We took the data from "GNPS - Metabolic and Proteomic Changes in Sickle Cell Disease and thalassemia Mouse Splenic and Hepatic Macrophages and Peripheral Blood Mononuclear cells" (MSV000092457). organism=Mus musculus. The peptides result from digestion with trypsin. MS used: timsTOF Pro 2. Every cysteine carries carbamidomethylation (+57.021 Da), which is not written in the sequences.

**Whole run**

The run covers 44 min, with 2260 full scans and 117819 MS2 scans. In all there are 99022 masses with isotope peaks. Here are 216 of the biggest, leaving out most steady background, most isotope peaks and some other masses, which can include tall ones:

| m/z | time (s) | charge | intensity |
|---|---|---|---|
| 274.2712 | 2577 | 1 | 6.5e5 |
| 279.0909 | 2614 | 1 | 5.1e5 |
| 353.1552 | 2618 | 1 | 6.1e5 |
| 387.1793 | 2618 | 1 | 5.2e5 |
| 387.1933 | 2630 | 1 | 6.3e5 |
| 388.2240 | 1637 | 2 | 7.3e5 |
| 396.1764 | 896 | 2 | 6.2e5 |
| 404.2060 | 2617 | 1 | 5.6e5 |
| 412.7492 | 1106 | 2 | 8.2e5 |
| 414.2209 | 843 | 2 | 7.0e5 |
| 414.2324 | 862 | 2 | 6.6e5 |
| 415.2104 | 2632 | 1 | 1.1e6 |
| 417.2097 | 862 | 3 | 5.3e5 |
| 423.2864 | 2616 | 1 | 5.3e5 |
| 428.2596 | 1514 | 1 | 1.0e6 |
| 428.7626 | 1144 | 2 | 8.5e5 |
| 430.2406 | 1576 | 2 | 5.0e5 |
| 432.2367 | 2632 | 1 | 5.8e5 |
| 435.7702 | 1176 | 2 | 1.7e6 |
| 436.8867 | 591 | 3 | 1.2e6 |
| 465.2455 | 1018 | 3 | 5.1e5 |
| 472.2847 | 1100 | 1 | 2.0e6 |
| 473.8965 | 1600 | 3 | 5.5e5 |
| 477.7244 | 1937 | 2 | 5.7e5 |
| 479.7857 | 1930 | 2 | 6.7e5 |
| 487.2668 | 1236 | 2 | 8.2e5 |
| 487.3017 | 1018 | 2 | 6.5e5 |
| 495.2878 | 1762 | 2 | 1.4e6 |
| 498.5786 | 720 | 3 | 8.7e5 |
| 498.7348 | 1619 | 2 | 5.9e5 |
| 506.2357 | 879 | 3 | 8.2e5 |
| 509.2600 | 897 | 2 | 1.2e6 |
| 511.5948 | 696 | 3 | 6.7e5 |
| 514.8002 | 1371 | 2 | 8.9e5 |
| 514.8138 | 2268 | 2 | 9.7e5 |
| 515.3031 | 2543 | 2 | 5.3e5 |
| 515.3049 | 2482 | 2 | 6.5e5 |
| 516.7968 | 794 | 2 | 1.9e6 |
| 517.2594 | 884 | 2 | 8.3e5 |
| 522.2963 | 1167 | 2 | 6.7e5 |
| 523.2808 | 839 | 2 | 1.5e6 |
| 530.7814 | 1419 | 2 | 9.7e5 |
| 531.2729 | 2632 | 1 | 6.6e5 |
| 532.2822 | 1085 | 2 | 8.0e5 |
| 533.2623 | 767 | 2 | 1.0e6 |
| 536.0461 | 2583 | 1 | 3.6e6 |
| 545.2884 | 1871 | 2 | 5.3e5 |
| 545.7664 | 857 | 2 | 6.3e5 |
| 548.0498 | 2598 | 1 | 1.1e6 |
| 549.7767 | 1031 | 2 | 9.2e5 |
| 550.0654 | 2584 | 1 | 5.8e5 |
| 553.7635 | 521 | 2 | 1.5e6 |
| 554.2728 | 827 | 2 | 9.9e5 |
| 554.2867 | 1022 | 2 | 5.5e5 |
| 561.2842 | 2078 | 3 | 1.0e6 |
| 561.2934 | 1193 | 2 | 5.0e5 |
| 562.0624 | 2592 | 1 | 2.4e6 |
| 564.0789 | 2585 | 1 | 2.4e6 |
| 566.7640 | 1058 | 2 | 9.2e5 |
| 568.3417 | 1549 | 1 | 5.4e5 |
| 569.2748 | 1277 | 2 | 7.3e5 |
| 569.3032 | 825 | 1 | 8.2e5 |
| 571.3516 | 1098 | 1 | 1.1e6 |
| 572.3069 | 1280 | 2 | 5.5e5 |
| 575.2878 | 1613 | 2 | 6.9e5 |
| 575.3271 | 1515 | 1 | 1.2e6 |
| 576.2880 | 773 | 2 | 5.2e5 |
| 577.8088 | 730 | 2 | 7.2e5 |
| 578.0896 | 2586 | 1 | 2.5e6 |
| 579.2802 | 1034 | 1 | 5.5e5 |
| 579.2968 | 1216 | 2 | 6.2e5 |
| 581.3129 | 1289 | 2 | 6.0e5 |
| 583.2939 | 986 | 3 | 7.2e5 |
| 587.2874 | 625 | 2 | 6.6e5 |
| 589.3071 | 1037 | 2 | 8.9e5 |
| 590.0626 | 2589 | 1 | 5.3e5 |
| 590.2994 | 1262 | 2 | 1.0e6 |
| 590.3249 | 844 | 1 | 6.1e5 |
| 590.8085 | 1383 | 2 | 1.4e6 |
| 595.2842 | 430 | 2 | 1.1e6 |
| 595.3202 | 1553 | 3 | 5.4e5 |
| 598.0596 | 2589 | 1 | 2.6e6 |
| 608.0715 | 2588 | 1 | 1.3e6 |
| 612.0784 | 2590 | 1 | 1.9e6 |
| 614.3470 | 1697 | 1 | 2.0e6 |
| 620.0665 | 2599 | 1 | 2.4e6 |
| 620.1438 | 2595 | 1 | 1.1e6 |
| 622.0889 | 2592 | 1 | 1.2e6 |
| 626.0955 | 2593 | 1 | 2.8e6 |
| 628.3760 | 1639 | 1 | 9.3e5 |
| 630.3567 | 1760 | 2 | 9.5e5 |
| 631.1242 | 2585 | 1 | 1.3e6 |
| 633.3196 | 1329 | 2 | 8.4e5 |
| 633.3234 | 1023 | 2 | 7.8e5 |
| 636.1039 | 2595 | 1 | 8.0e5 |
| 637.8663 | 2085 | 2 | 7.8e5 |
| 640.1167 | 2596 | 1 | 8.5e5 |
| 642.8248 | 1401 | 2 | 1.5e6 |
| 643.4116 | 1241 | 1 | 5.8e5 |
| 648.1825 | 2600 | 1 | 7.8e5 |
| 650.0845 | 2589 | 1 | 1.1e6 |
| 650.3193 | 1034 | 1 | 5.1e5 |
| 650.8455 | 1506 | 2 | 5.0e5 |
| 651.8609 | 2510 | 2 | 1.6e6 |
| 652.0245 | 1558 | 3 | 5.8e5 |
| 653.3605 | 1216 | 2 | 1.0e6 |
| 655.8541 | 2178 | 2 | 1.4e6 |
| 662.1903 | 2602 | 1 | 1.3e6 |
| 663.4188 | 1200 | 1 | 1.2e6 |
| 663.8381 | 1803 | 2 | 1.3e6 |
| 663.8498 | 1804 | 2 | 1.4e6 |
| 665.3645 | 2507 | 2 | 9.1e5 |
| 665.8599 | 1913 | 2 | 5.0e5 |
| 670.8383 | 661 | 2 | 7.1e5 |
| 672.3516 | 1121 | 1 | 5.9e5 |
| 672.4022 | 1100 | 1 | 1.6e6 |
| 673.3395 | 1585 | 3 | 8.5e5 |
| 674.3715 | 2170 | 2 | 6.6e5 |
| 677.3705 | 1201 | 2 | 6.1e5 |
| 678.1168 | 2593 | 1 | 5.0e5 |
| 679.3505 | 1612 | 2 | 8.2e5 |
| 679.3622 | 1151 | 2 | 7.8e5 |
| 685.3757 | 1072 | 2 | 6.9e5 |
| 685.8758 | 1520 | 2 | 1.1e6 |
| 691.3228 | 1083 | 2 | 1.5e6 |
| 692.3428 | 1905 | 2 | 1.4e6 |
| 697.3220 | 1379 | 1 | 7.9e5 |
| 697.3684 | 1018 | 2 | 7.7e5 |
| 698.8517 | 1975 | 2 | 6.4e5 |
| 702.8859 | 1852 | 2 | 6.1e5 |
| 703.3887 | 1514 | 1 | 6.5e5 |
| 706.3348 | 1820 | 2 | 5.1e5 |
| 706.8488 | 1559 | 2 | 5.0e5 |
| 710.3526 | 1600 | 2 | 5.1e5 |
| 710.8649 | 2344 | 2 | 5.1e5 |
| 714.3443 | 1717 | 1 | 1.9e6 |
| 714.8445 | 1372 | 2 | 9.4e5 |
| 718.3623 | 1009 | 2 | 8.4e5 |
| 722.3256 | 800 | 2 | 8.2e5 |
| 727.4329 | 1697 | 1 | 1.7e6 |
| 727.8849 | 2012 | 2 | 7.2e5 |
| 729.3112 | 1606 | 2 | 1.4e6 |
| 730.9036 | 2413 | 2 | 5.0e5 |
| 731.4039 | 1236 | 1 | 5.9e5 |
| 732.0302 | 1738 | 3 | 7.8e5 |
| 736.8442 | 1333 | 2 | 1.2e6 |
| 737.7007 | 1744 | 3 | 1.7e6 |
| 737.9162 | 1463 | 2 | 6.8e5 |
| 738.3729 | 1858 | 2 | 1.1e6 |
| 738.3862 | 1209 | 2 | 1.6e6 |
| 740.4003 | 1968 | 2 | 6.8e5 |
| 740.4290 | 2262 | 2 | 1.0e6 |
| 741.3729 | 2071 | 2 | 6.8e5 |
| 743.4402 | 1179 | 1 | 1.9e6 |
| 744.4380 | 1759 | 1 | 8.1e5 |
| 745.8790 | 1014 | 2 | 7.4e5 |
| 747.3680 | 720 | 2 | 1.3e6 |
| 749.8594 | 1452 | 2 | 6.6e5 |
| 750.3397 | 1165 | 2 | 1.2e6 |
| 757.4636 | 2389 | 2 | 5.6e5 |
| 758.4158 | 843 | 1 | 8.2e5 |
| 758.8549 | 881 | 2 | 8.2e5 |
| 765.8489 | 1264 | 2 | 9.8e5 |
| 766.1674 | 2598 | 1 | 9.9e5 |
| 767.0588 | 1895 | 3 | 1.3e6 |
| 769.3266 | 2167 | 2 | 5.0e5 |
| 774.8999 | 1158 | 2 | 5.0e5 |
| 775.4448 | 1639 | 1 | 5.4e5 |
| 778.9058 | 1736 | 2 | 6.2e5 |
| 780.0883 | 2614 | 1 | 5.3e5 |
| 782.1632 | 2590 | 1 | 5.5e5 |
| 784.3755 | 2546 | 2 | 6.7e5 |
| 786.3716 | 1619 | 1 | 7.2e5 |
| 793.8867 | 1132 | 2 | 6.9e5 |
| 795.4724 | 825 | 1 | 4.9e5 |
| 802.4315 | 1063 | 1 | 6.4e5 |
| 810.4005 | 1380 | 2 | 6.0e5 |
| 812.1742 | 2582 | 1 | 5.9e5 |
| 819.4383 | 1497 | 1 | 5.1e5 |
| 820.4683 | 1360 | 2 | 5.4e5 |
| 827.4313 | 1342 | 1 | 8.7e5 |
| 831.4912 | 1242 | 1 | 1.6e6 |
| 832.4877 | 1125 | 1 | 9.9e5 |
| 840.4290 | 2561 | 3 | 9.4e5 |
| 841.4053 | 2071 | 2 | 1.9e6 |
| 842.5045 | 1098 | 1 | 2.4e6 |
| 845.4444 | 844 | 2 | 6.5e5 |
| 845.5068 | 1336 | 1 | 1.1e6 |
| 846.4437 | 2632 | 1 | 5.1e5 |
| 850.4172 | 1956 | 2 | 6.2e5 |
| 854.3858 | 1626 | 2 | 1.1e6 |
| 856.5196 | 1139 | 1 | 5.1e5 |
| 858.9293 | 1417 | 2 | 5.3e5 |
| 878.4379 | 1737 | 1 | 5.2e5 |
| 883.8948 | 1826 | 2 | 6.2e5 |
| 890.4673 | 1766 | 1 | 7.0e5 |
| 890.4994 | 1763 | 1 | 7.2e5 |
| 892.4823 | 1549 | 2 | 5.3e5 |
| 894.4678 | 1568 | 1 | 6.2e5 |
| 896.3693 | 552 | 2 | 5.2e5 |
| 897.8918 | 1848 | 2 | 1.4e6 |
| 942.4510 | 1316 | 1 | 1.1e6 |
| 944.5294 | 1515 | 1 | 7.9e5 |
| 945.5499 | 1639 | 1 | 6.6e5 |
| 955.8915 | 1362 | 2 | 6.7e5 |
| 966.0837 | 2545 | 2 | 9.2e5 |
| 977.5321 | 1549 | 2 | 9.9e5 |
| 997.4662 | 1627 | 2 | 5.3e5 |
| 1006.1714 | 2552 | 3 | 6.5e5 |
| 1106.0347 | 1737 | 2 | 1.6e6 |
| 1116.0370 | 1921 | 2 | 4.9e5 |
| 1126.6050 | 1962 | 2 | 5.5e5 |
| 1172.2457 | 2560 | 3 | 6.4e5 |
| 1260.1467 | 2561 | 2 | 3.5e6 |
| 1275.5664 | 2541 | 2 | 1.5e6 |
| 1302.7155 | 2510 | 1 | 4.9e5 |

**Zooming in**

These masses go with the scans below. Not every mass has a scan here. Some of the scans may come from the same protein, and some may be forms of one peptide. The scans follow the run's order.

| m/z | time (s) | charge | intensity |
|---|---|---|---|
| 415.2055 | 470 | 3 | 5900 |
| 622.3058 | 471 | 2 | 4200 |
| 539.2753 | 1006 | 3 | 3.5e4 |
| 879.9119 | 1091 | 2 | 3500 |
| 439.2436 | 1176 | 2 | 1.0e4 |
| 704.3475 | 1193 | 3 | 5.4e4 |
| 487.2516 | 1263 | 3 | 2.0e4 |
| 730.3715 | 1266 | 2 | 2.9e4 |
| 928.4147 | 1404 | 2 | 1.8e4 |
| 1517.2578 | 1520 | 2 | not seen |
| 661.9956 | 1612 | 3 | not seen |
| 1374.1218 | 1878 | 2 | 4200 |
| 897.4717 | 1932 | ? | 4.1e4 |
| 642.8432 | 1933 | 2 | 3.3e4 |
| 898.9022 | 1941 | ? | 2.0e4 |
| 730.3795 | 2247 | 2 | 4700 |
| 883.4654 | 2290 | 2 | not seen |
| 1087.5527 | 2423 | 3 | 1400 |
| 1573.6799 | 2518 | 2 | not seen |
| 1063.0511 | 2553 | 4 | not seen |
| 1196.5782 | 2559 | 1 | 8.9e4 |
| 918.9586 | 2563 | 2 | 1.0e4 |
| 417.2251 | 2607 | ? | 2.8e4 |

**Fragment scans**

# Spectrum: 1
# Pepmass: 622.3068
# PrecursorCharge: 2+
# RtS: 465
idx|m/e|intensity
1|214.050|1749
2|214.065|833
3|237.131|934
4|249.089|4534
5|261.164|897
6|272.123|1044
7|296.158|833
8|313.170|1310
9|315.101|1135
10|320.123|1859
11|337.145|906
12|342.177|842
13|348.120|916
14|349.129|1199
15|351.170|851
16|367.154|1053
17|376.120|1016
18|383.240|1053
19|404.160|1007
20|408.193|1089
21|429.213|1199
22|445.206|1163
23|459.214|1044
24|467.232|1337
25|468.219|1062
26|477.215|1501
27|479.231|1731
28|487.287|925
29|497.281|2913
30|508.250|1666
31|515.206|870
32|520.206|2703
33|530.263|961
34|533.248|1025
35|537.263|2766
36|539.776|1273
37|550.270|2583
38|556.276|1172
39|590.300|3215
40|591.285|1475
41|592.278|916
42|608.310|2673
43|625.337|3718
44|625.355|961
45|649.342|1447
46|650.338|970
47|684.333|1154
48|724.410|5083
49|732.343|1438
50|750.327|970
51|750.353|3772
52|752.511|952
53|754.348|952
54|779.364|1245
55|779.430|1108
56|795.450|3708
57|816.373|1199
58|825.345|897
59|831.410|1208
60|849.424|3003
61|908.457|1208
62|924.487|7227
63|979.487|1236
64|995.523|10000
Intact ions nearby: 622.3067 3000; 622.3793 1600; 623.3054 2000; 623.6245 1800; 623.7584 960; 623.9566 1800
Annotated peaks: 383.240 [y3], 497.281 [y4], 625.337 [y5], 313.170 [y5^2], 724.410 [y6], 795.450 [y7], 924.487 [y8], 995.523 [y9], 249.089 [b2], 320.123 [b3], 520.206 [b5], 608.310 [y5-17], 237.131 [int(HV)], 272.123 [int(AEA)], 342.177 [int(VQN)], 348.120 [int(M(+15.99)AE)], 479.231 [int(VQNH)]
Best hit: TM(+15.99)AEAVQNHVK
ID confidence: high
From: Thioredoxin reductase 2, mitochondrial (Txnrd2, Q9JLT4)

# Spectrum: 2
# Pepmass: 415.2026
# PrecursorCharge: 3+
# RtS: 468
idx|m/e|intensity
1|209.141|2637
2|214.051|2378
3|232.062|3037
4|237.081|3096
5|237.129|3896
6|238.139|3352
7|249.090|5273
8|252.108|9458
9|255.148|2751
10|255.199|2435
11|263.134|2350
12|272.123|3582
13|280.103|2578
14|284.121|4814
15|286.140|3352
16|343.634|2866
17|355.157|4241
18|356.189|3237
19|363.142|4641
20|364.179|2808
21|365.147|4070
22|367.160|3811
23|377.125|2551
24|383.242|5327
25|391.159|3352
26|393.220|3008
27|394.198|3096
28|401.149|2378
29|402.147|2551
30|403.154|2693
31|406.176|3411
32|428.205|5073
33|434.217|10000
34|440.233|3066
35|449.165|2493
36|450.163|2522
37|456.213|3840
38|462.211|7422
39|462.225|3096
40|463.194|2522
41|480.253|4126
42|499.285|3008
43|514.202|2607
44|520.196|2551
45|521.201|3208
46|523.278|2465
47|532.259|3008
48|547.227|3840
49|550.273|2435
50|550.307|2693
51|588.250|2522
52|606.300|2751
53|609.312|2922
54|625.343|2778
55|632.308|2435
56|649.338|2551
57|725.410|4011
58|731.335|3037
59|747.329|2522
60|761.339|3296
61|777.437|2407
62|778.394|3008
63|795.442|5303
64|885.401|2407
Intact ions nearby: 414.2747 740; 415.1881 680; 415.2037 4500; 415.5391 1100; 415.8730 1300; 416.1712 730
The same neutral mass as scan 1, in a different charge state and at about the same time. Recurring here: scan 1's b2, y3, y5 and y7.
Annotated peaks: 383.242 [y3], 625.343 [y5], 795.442 [y7], 249.090 [b2], 449.165 [b4], 747.329 [b7], 480.253 [y4-17]
Best hit: TM(+15.99)AEAVQNHVK
ID confidence: fairly high
From: Thioredoxin reductase 2, mitochondrial (Txnrd2, Q9JLT4)

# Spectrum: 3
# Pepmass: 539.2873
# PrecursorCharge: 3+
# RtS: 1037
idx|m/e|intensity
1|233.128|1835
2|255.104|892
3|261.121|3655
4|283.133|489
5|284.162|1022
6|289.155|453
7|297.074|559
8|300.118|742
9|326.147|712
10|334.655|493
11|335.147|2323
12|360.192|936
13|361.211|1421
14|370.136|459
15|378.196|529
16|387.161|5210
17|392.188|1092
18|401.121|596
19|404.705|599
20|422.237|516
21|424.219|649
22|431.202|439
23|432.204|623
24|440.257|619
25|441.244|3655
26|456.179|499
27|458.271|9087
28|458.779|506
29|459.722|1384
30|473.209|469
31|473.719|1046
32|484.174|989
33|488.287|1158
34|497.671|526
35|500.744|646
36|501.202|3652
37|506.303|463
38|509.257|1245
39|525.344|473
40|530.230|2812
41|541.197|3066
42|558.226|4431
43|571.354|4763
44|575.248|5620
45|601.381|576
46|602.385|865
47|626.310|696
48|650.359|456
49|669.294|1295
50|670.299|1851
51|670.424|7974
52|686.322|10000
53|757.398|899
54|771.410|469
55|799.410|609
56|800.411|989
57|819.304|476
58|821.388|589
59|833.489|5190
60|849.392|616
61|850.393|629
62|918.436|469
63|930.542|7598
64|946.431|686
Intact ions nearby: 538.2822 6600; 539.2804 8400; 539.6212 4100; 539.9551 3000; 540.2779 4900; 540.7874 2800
Annotated peaks: 458.271 [y4], 571.354 [y5], 670.424 [y6], 833.489 [y7], 930.542 [y8], 387.161 [b3], 501.202 [b4], 558.226 [b5], 686.322 [b6], 392.188 [b7^2], 946.431 [b8], 473.719 [b8^2], 440.257 [y4-18], 441.244 [y4-17], 255.104 [b2-17], 370.136 [b3-17], 484.174 [b4-17], 541.197 [b5-17], 669.294 [b6-17], 334.655 [b6-18^2], 335.147 [b6-17^2], 473.209 [a4], 530.230 [a5], 918.436 [a8], 233.128 [int(PY-28)], 261.121 [int(PY)], 284.162 [int(PSV)], 360.192 [int(PYV)], 488.287 [int(KPYV)]
Best hit: RDDNGKPYVLPSVR
ID confidence: high
From: Aspartate aminotransferase, mitochondrial (Got2, P05202)

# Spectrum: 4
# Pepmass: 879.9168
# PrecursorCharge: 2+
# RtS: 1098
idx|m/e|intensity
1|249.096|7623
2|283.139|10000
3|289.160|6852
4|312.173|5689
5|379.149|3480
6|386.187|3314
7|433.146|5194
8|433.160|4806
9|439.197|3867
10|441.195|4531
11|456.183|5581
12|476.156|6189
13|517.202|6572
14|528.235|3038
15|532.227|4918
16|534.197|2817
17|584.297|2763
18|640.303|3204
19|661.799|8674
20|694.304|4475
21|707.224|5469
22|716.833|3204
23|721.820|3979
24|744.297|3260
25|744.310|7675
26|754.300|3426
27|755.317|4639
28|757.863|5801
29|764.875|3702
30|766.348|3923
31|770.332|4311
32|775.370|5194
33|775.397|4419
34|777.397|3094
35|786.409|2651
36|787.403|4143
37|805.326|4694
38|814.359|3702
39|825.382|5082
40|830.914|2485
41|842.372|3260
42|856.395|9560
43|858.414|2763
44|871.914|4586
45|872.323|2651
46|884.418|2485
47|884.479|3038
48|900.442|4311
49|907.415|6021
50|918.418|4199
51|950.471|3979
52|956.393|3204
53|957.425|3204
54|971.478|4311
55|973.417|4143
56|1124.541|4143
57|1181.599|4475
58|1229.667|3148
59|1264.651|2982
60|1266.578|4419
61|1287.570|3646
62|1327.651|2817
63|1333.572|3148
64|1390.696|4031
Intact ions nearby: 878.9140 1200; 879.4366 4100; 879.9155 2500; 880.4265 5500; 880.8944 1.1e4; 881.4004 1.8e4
Annotated peaks: 786.409 [y6], 900.442 [y7], 971.478 [y8], 1327.651 [y11], 764.875 [y13^2], 973.417 [b9], 1181.599 [y10-18], 770.332 [b7-18], 956.393 [b9-17]
Best hit: TESNQEVANPEHYIK
ID confidence: medium
From: Eukaryotic translation initiation factor 4E (Eif4e, P63073), if the peptide is right

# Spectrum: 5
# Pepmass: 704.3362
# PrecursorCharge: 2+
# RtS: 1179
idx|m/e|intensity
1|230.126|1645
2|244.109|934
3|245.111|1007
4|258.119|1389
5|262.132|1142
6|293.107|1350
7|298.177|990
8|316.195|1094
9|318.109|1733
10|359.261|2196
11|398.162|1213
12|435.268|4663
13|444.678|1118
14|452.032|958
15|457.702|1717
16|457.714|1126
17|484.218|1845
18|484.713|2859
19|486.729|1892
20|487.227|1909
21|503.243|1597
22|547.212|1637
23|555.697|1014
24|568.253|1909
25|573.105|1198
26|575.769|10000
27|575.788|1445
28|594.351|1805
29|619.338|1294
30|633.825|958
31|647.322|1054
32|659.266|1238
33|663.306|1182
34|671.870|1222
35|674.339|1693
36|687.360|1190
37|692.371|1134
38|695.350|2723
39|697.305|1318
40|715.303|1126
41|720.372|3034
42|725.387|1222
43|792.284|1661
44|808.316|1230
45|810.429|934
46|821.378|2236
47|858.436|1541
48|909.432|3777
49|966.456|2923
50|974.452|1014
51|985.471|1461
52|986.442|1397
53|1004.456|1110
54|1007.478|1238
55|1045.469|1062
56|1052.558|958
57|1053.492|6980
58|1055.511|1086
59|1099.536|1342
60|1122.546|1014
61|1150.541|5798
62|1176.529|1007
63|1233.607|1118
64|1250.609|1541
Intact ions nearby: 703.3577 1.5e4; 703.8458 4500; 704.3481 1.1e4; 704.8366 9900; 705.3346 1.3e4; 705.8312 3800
Annotated peaks: 359.261 [y3], 909.432 [y8], 966.456 [y9], 1053.492 [y10], 1150.541 [y11], 575.769 [y11^2], 258.119 [b2], 568.253 [b6-18], 230.126 [a2]
Best hit: WAPSGSSCSELVK
ID confidence: fairly high
From: Serine/threonine-protein kinase VRK2 (Vrk2, Q8BN21)

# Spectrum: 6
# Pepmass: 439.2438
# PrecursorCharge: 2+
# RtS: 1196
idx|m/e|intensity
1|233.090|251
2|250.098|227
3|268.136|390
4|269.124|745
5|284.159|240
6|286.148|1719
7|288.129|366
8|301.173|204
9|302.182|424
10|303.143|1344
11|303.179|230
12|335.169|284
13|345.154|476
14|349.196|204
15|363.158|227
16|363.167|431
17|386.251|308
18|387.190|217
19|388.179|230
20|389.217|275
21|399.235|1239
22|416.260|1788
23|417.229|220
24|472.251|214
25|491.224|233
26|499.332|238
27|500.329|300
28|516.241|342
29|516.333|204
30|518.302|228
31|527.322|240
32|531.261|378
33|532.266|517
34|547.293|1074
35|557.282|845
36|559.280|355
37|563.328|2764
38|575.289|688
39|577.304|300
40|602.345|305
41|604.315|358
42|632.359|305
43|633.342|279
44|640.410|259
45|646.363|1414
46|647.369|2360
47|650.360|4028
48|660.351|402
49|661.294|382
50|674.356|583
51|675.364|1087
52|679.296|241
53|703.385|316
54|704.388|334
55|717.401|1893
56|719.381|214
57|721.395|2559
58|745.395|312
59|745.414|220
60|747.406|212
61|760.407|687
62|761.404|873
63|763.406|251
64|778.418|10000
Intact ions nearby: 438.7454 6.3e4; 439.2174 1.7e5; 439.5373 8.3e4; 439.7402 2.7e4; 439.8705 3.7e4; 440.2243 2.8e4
Annotated peaks: 303.179 [y2], 416.260 [y3], 563.328 [y4], 650.360 [y5], 721.395 [y6], 778.418 [y7], 286.148 [y2-17], 399.235 [y3-17], 760.407 [y7-18], 363.167 [int(GASF)], 389.217 [int(FLQ)]
Best hit: VGASFLQR
ID confidence: high
From: Aspartate aminotransferase, mitochondrial (Got2, P05202)

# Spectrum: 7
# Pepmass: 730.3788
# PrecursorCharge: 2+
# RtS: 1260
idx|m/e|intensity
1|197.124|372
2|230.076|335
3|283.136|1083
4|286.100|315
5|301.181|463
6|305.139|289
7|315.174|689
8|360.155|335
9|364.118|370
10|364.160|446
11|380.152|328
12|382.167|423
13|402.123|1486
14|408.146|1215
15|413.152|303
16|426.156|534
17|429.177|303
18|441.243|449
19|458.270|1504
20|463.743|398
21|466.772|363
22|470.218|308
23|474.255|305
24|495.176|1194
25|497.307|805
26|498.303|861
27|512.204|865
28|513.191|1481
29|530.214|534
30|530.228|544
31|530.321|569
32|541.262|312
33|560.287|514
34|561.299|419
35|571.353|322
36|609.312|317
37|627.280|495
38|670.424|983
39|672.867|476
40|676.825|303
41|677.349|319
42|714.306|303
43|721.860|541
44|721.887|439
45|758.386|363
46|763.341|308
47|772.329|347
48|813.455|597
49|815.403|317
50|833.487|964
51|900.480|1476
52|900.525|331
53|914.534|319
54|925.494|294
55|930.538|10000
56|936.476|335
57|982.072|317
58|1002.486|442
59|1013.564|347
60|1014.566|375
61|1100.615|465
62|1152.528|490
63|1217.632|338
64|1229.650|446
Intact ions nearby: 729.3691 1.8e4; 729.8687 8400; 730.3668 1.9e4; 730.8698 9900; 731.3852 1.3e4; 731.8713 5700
Compared with scan 3, the neutral mass is about 156.10 Da lighter. Shared peaks include that scan's y4, y5, y6, y7 and y8. Shifted by that mass: scan 3's b5 to 402.123 (b4 here), b6 to 530.214 (b5 here).
Annotated peaks: 458.270 [y4], 571.353 [y5], 670.424 [y6], 833.487 [y7], 930.538 [y8], 672.867 [y12^2], 402.123 [b4], 530.214 [b5], 627.280 [b6], 1002.486 [b9], 441.243 [y4-17], 512.204 [b5-18], 513.191 [b5-17], 305.139 [b6-18^2], 772.329 [b7-18], 541.262 [b10-18^2], 721.860 [prec-17^2], 230.076 [int(DN)]
Best hit: DDNGKPYVLPSVR
ID confidence: high
From: Aspartate aminotransferase, mitochondrial (Got2, P05202)

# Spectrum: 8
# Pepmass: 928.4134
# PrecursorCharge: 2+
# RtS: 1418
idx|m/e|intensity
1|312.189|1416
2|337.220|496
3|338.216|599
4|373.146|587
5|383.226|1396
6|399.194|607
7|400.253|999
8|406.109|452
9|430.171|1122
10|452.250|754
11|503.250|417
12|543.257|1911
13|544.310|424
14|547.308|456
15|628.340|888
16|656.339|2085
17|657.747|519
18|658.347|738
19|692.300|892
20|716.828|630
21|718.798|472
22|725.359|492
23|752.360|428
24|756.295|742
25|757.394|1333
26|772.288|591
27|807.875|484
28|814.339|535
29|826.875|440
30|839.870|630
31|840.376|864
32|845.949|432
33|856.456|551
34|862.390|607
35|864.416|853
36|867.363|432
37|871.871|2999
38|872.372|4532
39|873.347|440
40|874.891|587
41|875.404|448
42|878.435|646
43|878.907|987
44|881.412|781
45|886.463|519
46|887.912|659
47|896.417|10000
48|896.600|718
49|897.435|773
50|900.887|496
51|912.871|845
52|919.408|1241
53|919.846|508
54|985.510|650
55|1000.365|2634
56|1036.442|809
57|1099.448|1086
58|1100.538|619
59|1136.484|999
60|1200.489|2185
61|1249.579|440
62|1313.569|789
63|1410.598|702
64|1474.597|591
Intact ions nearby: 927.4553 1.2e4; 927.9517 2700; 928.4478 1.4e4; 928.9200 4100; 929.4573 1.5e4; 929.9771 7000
Annotated peaks: 756.295 [y6], 1000.365 [y8], 1099.448 [y9], 1200.489 [y10], 1313.569 [y11], 871.871 [y15^2], 312.189 [b3], 383.226 [b4], 543.257 [b5], 656.339 [b6], 757.394 [b7], 856.456 [b8], 985.510 [b9], 1100.538 [b10], 692.300 [y6-64], 1136.484 [y10-64], 814.339 [y14-18^2], 839.870 [y15-64^2], 896.417 [prec-64^2], 919.408 [prec-18^2], 430.171 [int(PTAC)], 840.376 [y15-64^2+i], 872.372 [y15^2+i]
Best hit: IPTACITVEDAEM(+15.99)M(+15.99)SR
ID confidence: high
From: Carboxypeptidase Q (Cpq, Q9WVJ3)

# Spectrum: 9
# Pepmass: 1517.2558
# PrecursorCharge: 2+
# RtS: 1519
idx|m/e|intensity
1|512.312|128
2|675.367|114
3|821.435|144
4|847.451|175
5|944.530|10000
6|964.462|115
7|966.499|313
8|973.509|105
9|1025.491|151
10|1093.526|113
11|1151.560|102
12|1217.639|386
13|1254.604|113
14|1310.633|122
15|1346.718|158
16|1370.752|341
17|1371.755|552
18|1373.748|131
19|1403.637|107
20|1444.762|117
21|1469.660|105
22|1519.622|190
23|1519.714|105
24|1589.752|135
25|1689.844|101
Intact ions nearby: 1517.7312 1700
Annotated peaks: 675.367 [y7], 847.451 [y9], 1217.639 [y13], 1444.762 [y15], 512.312 [b5], 1403.637 [b13], 1589.752 [b15]
Best hit: LSTPLQTNCTASESVVQSPSVATTASPATK
ID confidence: low
From: Aminoacyl tRNA synthase complex-interacting multifunctional protein 1 (Aimp1, P31230), if the peptide is right

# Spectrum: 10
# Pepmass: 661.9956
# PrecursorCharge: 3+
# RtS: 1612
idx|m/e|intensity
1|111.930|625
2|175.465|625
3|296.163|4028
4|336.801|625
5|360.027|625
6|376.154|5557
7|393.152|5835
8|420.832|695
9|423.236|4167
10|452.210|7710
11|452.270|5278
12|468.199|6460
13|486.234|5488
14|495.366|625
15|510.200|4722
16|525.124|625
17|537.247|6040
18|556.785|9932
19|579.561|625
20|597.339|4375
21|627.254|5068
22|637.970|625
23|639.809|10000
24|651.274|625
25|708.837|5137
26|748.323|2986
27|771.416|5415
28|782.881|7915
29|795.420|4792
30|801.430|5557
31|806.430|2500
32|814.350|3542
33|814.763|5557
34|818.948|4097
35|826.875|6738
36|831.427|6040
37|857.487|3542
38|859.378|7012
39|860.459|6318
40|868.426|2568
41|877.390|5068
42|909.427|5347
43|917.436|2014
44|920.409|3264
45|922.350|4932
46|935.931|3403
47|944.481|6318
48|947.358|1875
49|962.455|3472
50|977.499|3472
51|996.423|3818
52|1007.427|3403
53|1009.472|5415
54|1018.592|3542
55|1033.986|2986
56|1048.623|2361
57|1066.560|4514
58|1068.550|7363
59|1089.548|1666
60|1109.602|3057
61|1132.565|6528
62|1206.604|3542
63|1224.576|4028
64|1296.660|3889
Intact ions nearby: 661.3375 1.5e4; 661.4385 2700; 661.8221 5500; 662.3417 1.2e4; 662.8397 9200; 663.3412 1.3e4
Annotated peaks: no assignments
Best hit: no confident match

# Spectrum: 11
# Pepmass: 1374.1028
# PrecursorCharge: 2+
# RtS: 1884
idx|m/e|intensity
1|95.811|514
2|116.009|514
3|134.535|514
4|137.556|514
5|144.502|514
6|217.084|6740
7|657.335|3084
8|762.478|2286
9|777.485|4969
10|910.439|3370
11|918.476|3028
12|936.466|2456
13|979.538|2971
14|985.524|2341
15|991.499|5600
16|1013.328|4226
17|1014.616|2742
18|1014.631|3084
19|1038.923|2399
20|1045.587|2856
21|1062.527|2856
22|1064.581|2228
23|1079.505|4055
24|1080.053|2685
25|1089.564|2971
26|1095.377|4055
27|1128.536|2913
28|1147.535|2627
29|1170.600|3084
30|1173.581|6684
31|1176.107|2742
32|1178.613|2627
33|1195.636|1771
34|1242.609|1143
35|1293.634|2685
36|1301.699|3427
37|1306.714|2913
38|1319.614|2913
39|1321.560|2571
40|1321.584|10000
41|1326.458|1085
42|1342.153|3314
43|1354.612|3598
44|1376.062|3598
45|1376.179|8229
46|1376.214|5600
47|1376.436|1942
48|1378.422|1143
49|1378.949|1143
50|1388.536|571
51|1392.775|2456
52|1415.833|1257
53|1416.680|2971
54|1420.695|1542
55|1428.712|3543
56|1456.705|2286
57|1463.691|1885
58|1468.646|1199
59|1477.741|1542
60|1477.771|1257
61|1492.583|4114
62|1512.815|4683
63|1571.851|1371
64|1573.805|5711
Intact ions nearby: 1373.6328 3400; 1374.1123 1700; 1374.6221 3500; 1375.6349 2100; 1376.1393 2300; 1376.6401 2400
Annotated peaks: no assignments
Best hit: unassigned

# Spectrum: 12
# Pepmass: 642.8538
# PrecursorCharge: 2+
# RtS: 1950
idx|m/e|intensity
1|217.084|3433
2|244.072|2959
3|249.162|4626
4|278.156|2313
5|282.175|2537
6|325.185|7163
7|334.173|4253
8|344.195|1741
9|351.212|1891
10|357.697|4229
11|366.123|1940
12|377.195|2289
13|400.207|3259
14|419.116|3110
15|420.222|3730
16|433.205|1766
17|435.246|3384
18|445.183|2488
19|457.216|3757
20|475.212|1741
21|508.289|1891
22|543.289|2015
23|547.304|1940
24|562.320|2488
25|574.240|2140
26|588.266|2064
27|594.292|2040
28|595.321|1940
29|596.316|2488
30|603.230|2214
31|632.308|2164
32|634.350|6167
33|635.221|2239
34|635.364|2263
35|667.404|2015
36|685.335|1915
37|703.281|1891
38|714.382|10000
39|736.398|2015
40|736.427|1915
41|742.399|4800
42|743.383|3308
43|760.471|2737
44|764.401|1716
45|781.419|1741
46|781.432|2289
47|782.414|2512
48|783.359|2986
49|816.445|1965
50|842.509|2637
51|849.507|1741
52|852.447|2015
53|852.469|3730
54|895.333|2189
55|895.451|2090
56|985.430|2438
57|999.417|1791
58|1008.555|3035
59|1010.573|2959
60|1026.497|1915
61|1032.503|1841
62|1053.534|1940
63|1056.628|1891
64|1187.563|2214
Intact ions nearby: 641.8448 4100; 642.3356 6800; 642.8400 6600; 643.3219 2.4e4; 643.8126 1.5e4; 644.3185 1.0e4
Annotated peaks: 634.350 [y5], 781.419 [y6], 852.469 [y7], 1008.555 [y9], 334.173 [b3], 420.222 [y3-18], 764.401 [y6-17], 249.162 [a2]
Best hit: YLGVAFPVQYK
ID confidence: fairly high
From: Free fatty acid receptor 2 (Ffar2, Q8VCK6)

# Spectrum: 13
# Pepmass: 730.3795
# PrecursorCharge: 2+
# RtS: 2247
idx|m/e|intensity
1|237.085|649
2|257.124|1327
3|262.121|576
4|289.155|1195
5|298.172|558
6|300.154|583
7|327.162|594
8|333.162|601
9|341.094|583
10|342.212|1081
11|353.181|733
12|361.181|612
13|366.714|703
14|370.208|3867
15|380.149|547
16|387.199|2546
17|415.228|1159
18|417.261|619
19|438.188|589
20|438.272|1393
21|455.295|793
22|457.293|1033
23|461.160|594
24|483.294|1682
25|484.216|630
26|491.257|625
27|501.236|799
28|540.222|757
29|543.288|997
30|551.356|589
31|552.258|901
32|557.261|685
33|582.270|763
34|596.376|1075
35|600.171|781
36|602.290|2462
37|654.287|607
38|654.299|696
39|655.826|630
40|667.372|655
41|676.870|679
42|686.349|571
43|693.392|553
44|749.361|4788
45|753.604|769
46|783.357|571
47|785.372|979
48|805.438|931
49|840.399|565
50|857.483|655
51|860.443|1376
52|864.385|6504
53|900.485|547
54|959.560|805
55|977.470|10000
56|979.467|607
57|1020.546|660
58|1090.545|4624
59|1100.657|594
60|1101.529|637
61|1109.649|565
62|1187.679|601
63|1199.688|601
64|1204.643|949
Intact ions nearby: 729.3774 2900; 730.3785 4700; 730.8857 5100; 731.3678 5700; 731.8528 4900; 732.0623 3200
Annotated peaks: 387.199 [y3], 602.290 [y5], 749.361 [y6], 864.385 [y7], 977.470 [y8], 1090.545 [y9], 257.124 [b3], 370.208 [b4], 483.294 [b5], 596.376 [b6], 484.216 [y4-17], 686.349 [y12-17^2], 353.181 [b4-17], 693.392 [b7-18], 342.212 [a4], 455.295 [a5]
Best hit: AANLLLDFTNPDR
ID confidence: high
From: Serine/threonine-protein kinase VRK2 (Vrk2, Q8BN21)

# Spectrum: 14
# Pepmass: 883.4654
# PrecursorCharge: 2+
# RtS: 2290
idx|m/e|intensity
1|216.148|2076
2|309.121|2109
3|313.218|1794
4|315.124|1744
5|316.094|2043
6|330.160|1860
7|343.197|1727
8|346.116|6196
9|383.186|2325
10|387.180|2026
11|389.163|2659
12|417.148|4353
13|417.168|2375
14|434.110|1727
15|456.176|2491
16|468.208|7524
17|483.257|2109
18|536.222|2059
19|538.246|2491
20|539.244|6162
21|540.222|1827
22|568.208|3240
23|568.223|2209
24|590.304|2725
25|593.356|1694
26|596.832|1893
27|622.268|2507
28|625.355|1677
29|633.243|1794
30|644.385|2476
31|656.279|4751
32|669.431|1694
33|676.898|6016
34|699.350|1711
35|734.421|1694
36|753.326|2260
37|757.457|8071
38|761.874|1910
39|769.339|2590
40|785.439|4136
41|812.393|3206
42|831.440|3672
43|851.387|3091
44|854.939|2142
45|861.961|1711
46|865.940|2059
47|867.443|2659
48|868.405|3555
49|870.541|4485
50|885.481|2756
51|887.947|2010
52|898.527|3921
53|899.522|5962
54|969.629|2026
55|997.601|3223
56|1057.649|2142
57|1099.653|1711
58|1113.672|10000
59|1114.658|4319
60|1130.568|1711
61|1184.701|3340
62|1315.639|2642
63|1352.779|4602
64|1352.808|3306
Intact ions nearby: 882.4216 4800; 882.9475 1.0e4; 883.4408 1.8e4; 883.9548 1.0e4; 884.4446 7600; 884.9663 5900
Annotated peaks: 785.439 [y7], 898.527 [y8], 997.601 [y9], 468.208 [b4], 539.244 [b5], 769.339 [b7], 868.405 [b8], 851.387 [b8-17]
Best hit: (-17.03)-QLDQAETVLEPDVVVK
ID confidence: fairly high
From: Selenoprotein S (Selenos, Q9BCZ4)

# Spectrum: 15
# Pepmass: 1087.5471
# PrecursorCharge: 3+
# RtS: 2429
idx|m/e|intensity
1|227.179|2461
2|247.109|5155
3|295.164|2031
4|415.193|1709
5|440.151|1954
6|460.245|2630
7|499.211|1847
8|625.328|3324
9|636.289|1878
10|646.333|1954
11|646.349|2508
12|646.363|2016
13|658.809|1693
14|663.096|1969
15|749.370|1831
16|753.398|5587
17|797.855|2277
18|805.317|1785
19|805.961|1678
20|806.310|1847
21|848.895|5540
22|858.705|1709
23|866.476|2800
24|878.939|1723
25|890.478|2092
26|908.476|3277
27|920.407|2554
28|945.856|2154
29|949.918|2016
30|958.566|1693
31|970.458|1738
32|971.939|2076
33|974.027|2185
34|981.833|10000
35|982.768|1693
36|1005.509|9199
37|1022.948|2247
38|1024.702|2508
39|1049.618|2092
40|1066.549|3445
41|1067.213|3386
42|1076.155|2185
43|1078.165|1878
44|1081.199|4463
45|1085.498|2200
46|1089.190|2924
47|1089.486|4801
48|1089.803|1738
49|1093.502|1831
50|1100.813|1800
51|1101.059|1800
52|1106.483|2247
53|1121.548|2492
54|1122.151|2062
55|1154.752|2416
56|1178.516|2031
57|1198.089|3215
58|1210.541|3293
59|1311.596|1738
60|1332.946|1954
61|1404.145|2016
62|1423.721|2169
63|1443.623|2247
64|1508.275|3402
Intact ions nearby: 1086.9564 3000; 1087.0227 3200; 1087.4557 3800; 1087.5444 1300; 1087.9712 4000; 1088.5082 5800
Annotated peaks: 848.895 [y14^2], 1423.721 [y25^2], 1005.509 [y27^3], 247.109 [b2], 415.193 [b4], 625.328 [b6], 753.398 [b7], 866.476 [b8], 1198.089 [b22^2]
Best hit: VM(+15.99)APPLQITPQTATVAFDNVHFEYIEGQK
ID confidence: fairly high
From: Iron-sulfur clusters transporter ABCB7, mitochondrial (Abcb7, Q61102)

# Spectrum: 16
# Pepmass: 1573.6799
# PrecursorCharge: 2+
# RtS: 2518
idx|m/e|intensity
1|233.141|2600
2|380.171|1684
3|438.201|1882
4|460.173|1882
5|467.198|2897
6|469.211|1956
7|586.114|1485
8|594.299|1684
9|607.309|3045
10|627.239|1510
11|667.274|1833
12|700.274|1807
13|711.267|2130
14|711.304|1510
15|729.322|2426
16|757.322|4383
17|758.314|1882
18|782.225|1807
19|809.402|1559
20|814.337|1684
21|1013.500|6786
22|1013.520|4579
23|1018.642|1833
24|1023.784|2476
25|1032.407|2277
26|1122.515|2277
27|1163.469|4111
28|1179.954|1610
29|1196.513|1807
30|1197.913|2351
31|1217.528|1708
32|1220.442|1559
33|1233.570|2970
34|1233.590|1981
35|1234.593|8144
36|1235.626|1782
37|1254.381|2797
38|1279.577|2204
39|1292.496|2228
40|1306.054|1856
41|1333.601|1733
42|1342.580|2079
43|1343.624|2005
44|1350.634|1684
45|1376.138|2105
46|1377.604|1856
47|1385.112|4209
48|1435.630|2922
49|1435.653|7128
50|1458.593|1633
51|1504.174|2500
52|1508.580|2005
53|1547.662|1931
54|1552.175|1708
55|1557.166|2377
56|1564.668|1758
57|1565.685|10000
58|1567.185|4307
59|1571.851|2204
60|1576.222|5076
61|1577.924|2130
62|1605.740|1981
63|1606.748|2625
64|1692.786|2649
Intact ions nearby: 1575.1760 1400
Annotated peaks: 1196.513 [y10], 1458.593 [y12], 1564.668 [prec-18^2]
Best hit: GATFEMCILRFNTM(+15.99)FDTETGTWECGR
ID confidence: very low
Next best: FYN(+0.98)GLLFYGEGATDSSMVEGDCQIQMGR (very low)

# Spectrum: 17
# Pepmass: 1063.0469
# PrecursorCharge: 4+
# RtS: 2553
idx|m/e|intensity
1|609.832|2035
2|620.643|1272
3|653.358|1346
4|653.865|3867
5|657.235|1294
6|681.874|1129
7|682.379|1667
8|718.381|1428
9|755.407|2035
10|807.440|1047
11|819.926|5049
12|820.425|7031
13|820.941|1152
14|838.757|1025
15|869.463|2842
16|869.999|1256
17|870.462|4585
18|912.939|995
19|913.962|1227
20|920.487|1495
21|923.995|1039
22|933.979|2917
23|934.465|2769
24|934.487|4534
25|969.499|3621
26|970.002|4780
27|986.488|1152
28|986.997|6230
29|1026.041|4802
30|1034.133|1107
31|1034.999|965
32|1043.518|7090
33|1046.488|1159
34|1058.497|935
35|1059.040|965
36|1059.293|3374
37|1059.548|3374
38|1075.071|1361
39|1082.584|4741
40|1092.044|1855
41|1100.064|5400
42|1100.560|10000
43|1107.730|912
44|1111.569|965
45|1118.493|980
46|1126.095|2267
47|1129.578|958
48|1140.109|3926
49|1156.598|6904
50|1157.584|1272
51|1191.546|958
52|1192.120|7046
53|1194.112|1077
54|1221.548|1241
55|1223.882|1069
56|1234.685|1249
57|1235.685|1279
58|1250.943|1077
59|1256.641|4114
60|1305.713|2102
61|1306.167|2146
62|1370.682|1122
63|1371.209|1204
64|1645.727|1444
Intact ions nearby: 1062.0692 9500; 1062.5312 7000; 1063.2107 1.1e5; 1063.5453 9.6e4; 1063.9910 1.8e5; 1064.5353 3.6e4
Annotated peaks: 986.488 [y18^2], 1043.518 [y19^2], 1100.064 [y20^2], 1156.598 [y21^2], 1192.120 [y22^2], 1256.641 [y23^2], 1306.167 [y24^2], 1370.682 [y25^2], 807.440 [b7], 1234.685 [b11], 1305.713 [b12], 653.358 [b12^2], 681.874 [b13^2], 755.407 [b14^2], 819.926 [b15^2], 869.463 [b16^2], 933.979 [b17^2], 969.499 [b18^2], 1026.041 [b19^2], 1082.584 [b20^2], 1034.999 [y19-17^2], 682.379 [b13^2+i], 820.425 [b15^2+i], 934.487 [b17^2+i], 970.002 [b18^2+i], 1100.560 [y20^2+i], 1235.685 [b11+i]
Best hit: LNLIHSEISNLAGFEVEAIINPTNADIDLKDDLGNTLEK
ID confidence: fairly high
From: Isoform 2 of Core histone macro-H2A.1 (Macroh2a1, Q9QZQ8-1)

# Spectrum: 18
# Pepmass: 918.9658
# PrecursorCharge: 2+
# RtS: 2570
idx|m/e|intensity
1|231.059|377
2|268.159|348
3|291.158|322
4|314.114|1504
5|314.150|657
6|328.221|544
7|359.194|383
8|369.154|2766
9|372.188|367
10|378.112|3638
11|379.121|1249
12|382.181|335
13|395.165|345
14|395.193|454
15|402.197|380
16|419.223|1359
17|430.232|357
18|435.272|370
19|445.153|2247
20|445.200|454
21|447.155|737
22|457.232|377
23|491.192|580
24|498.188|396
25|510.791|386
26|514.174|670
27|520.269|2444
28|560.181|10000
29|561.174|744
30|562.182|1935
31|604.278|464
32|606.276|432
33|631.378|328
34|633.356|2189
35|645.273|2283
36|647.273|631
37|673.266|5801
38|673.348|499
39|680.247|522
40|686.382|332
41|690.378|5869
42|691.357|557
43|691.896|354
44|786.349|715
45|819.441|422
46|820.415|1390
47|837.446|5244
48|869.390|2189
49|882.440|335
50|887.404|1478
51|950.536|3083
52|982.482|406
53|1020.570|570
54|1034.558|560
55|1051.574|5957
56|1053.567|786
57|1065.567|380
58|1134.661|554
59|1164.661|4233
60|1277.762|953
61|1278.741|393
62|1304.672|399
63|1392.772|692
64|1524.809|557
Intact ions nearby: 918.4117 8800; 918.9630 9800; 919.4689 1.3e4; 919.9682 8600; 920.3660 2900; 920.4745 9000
Annotated peaks: 419.223 [y4], 520.269 [y5], 633.356 [y6], 690.378 [y7], 837.446 [y8], 950.536 [y9], 1051.574 [y10], 1164.661 [y11], 1277.762 [y12], 1392.772 [y13], 314.114 [b3], 445.153 [b4], 560.181 [b5], 673.266 [b6], 786.349 [b7], 887.404 [b8], 402.197 [y4-17], 673.348 [y7-17], 819.441 [y8-18], 820.415 [y8-17], 1034.558 [y10-17], 869.390 [b8-18], 982.482 [b9-18], 645.273 [a6], 328.221 [int(IIT)], 378.112 [int(MMD)]
Best hit: (-17.03)-QAMMDIITLFGLTANSK
ID confidence: high
From: Carnitine O-palmitoyltransferase 1, liver isoform (Cpt1a, P97742)

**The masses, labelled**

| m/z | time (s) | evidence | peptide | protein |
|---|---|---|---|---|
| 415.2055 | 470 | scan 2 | TM(+15.99)AEAVQNHVK | Txnrd2 |
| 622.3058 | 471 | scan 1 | TM(+15.99)AEAVQNHVK | Txnrd2 |
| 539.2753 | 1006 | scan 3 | RDDNGKPYVLPSVR | Got2 |
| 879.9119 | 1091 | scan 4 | TESNQEVANPEHYIK (uncertain) | Eif4e, if the peptide is right |
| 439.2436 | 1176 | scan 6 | VGASFLQR | Got2 |
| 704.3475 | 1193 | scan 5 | WAPSGSSCSELVK | Vrk2 |
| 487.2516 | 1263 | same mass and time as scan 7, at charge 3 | DDNGKPYVLPSVR | Got2 |
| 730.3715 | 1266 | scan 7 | DDNGKPYVLPSVR | Got2 |
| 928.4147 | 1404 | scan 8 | IPTACITVEDAEM(+15.99)M(+15.99)SR | Cpq |
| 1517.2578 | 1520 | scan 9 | LSTPLQTNCTASESVVQSPSVATTASPATK (uncertain) | Aimp1, if the peptide is right |
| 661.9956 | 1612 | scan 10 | no label | - |
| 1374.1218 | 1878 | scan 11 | no label | - |
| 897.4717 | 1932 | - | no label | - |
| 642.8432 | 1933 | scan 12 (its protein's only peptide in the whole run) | YLGVAFPVQYK | Ffar2 (rests on one peptide) |
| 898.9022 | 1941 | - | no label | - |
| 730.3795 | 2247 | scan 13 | AANLLLDFTNPDR | Vrk2 |
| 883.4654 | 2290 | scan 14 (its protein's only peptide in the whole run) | (-17.03)-QLDQAETVLEPDVVVK | Selenos (rests on one peptide) |
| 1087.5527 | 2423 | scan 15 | VM(+15.99)APPLQITPQTATVAFDNVHFEYIEGQK | Abcb7 |
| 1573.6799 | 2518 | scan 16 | GATFEMCILRFNTM(+15.99)FDTETGTWECGR (only a guess) | - |
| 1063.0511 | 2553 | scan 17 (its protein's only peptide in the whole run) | LNLIHSEISNLAGFEVEAIINPTNADIDLKDDLGNTLEK | Macroh2a1 (rests on one peptide) |
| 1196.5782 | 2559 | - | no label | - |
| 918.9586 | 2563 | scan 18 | (-17.03)-QAMMDIITLFGLTANSK | Cpt1a |
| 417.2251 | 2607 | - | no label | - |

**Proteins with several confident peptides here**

- Scans 3, 6 and 7: 3 peptides of Aspartate aminotransferase, mitochondrial (Got2, P05202). These scans cover residues 68-81 and 140-147 of its 430 residues.
- Scans 5 and 13: 2 peptides of Serine/threonine-protein kinase VRK2 (Vrk2, Q8BN21). These scans cover residues 169-181 and 278-290 of its 503 residues.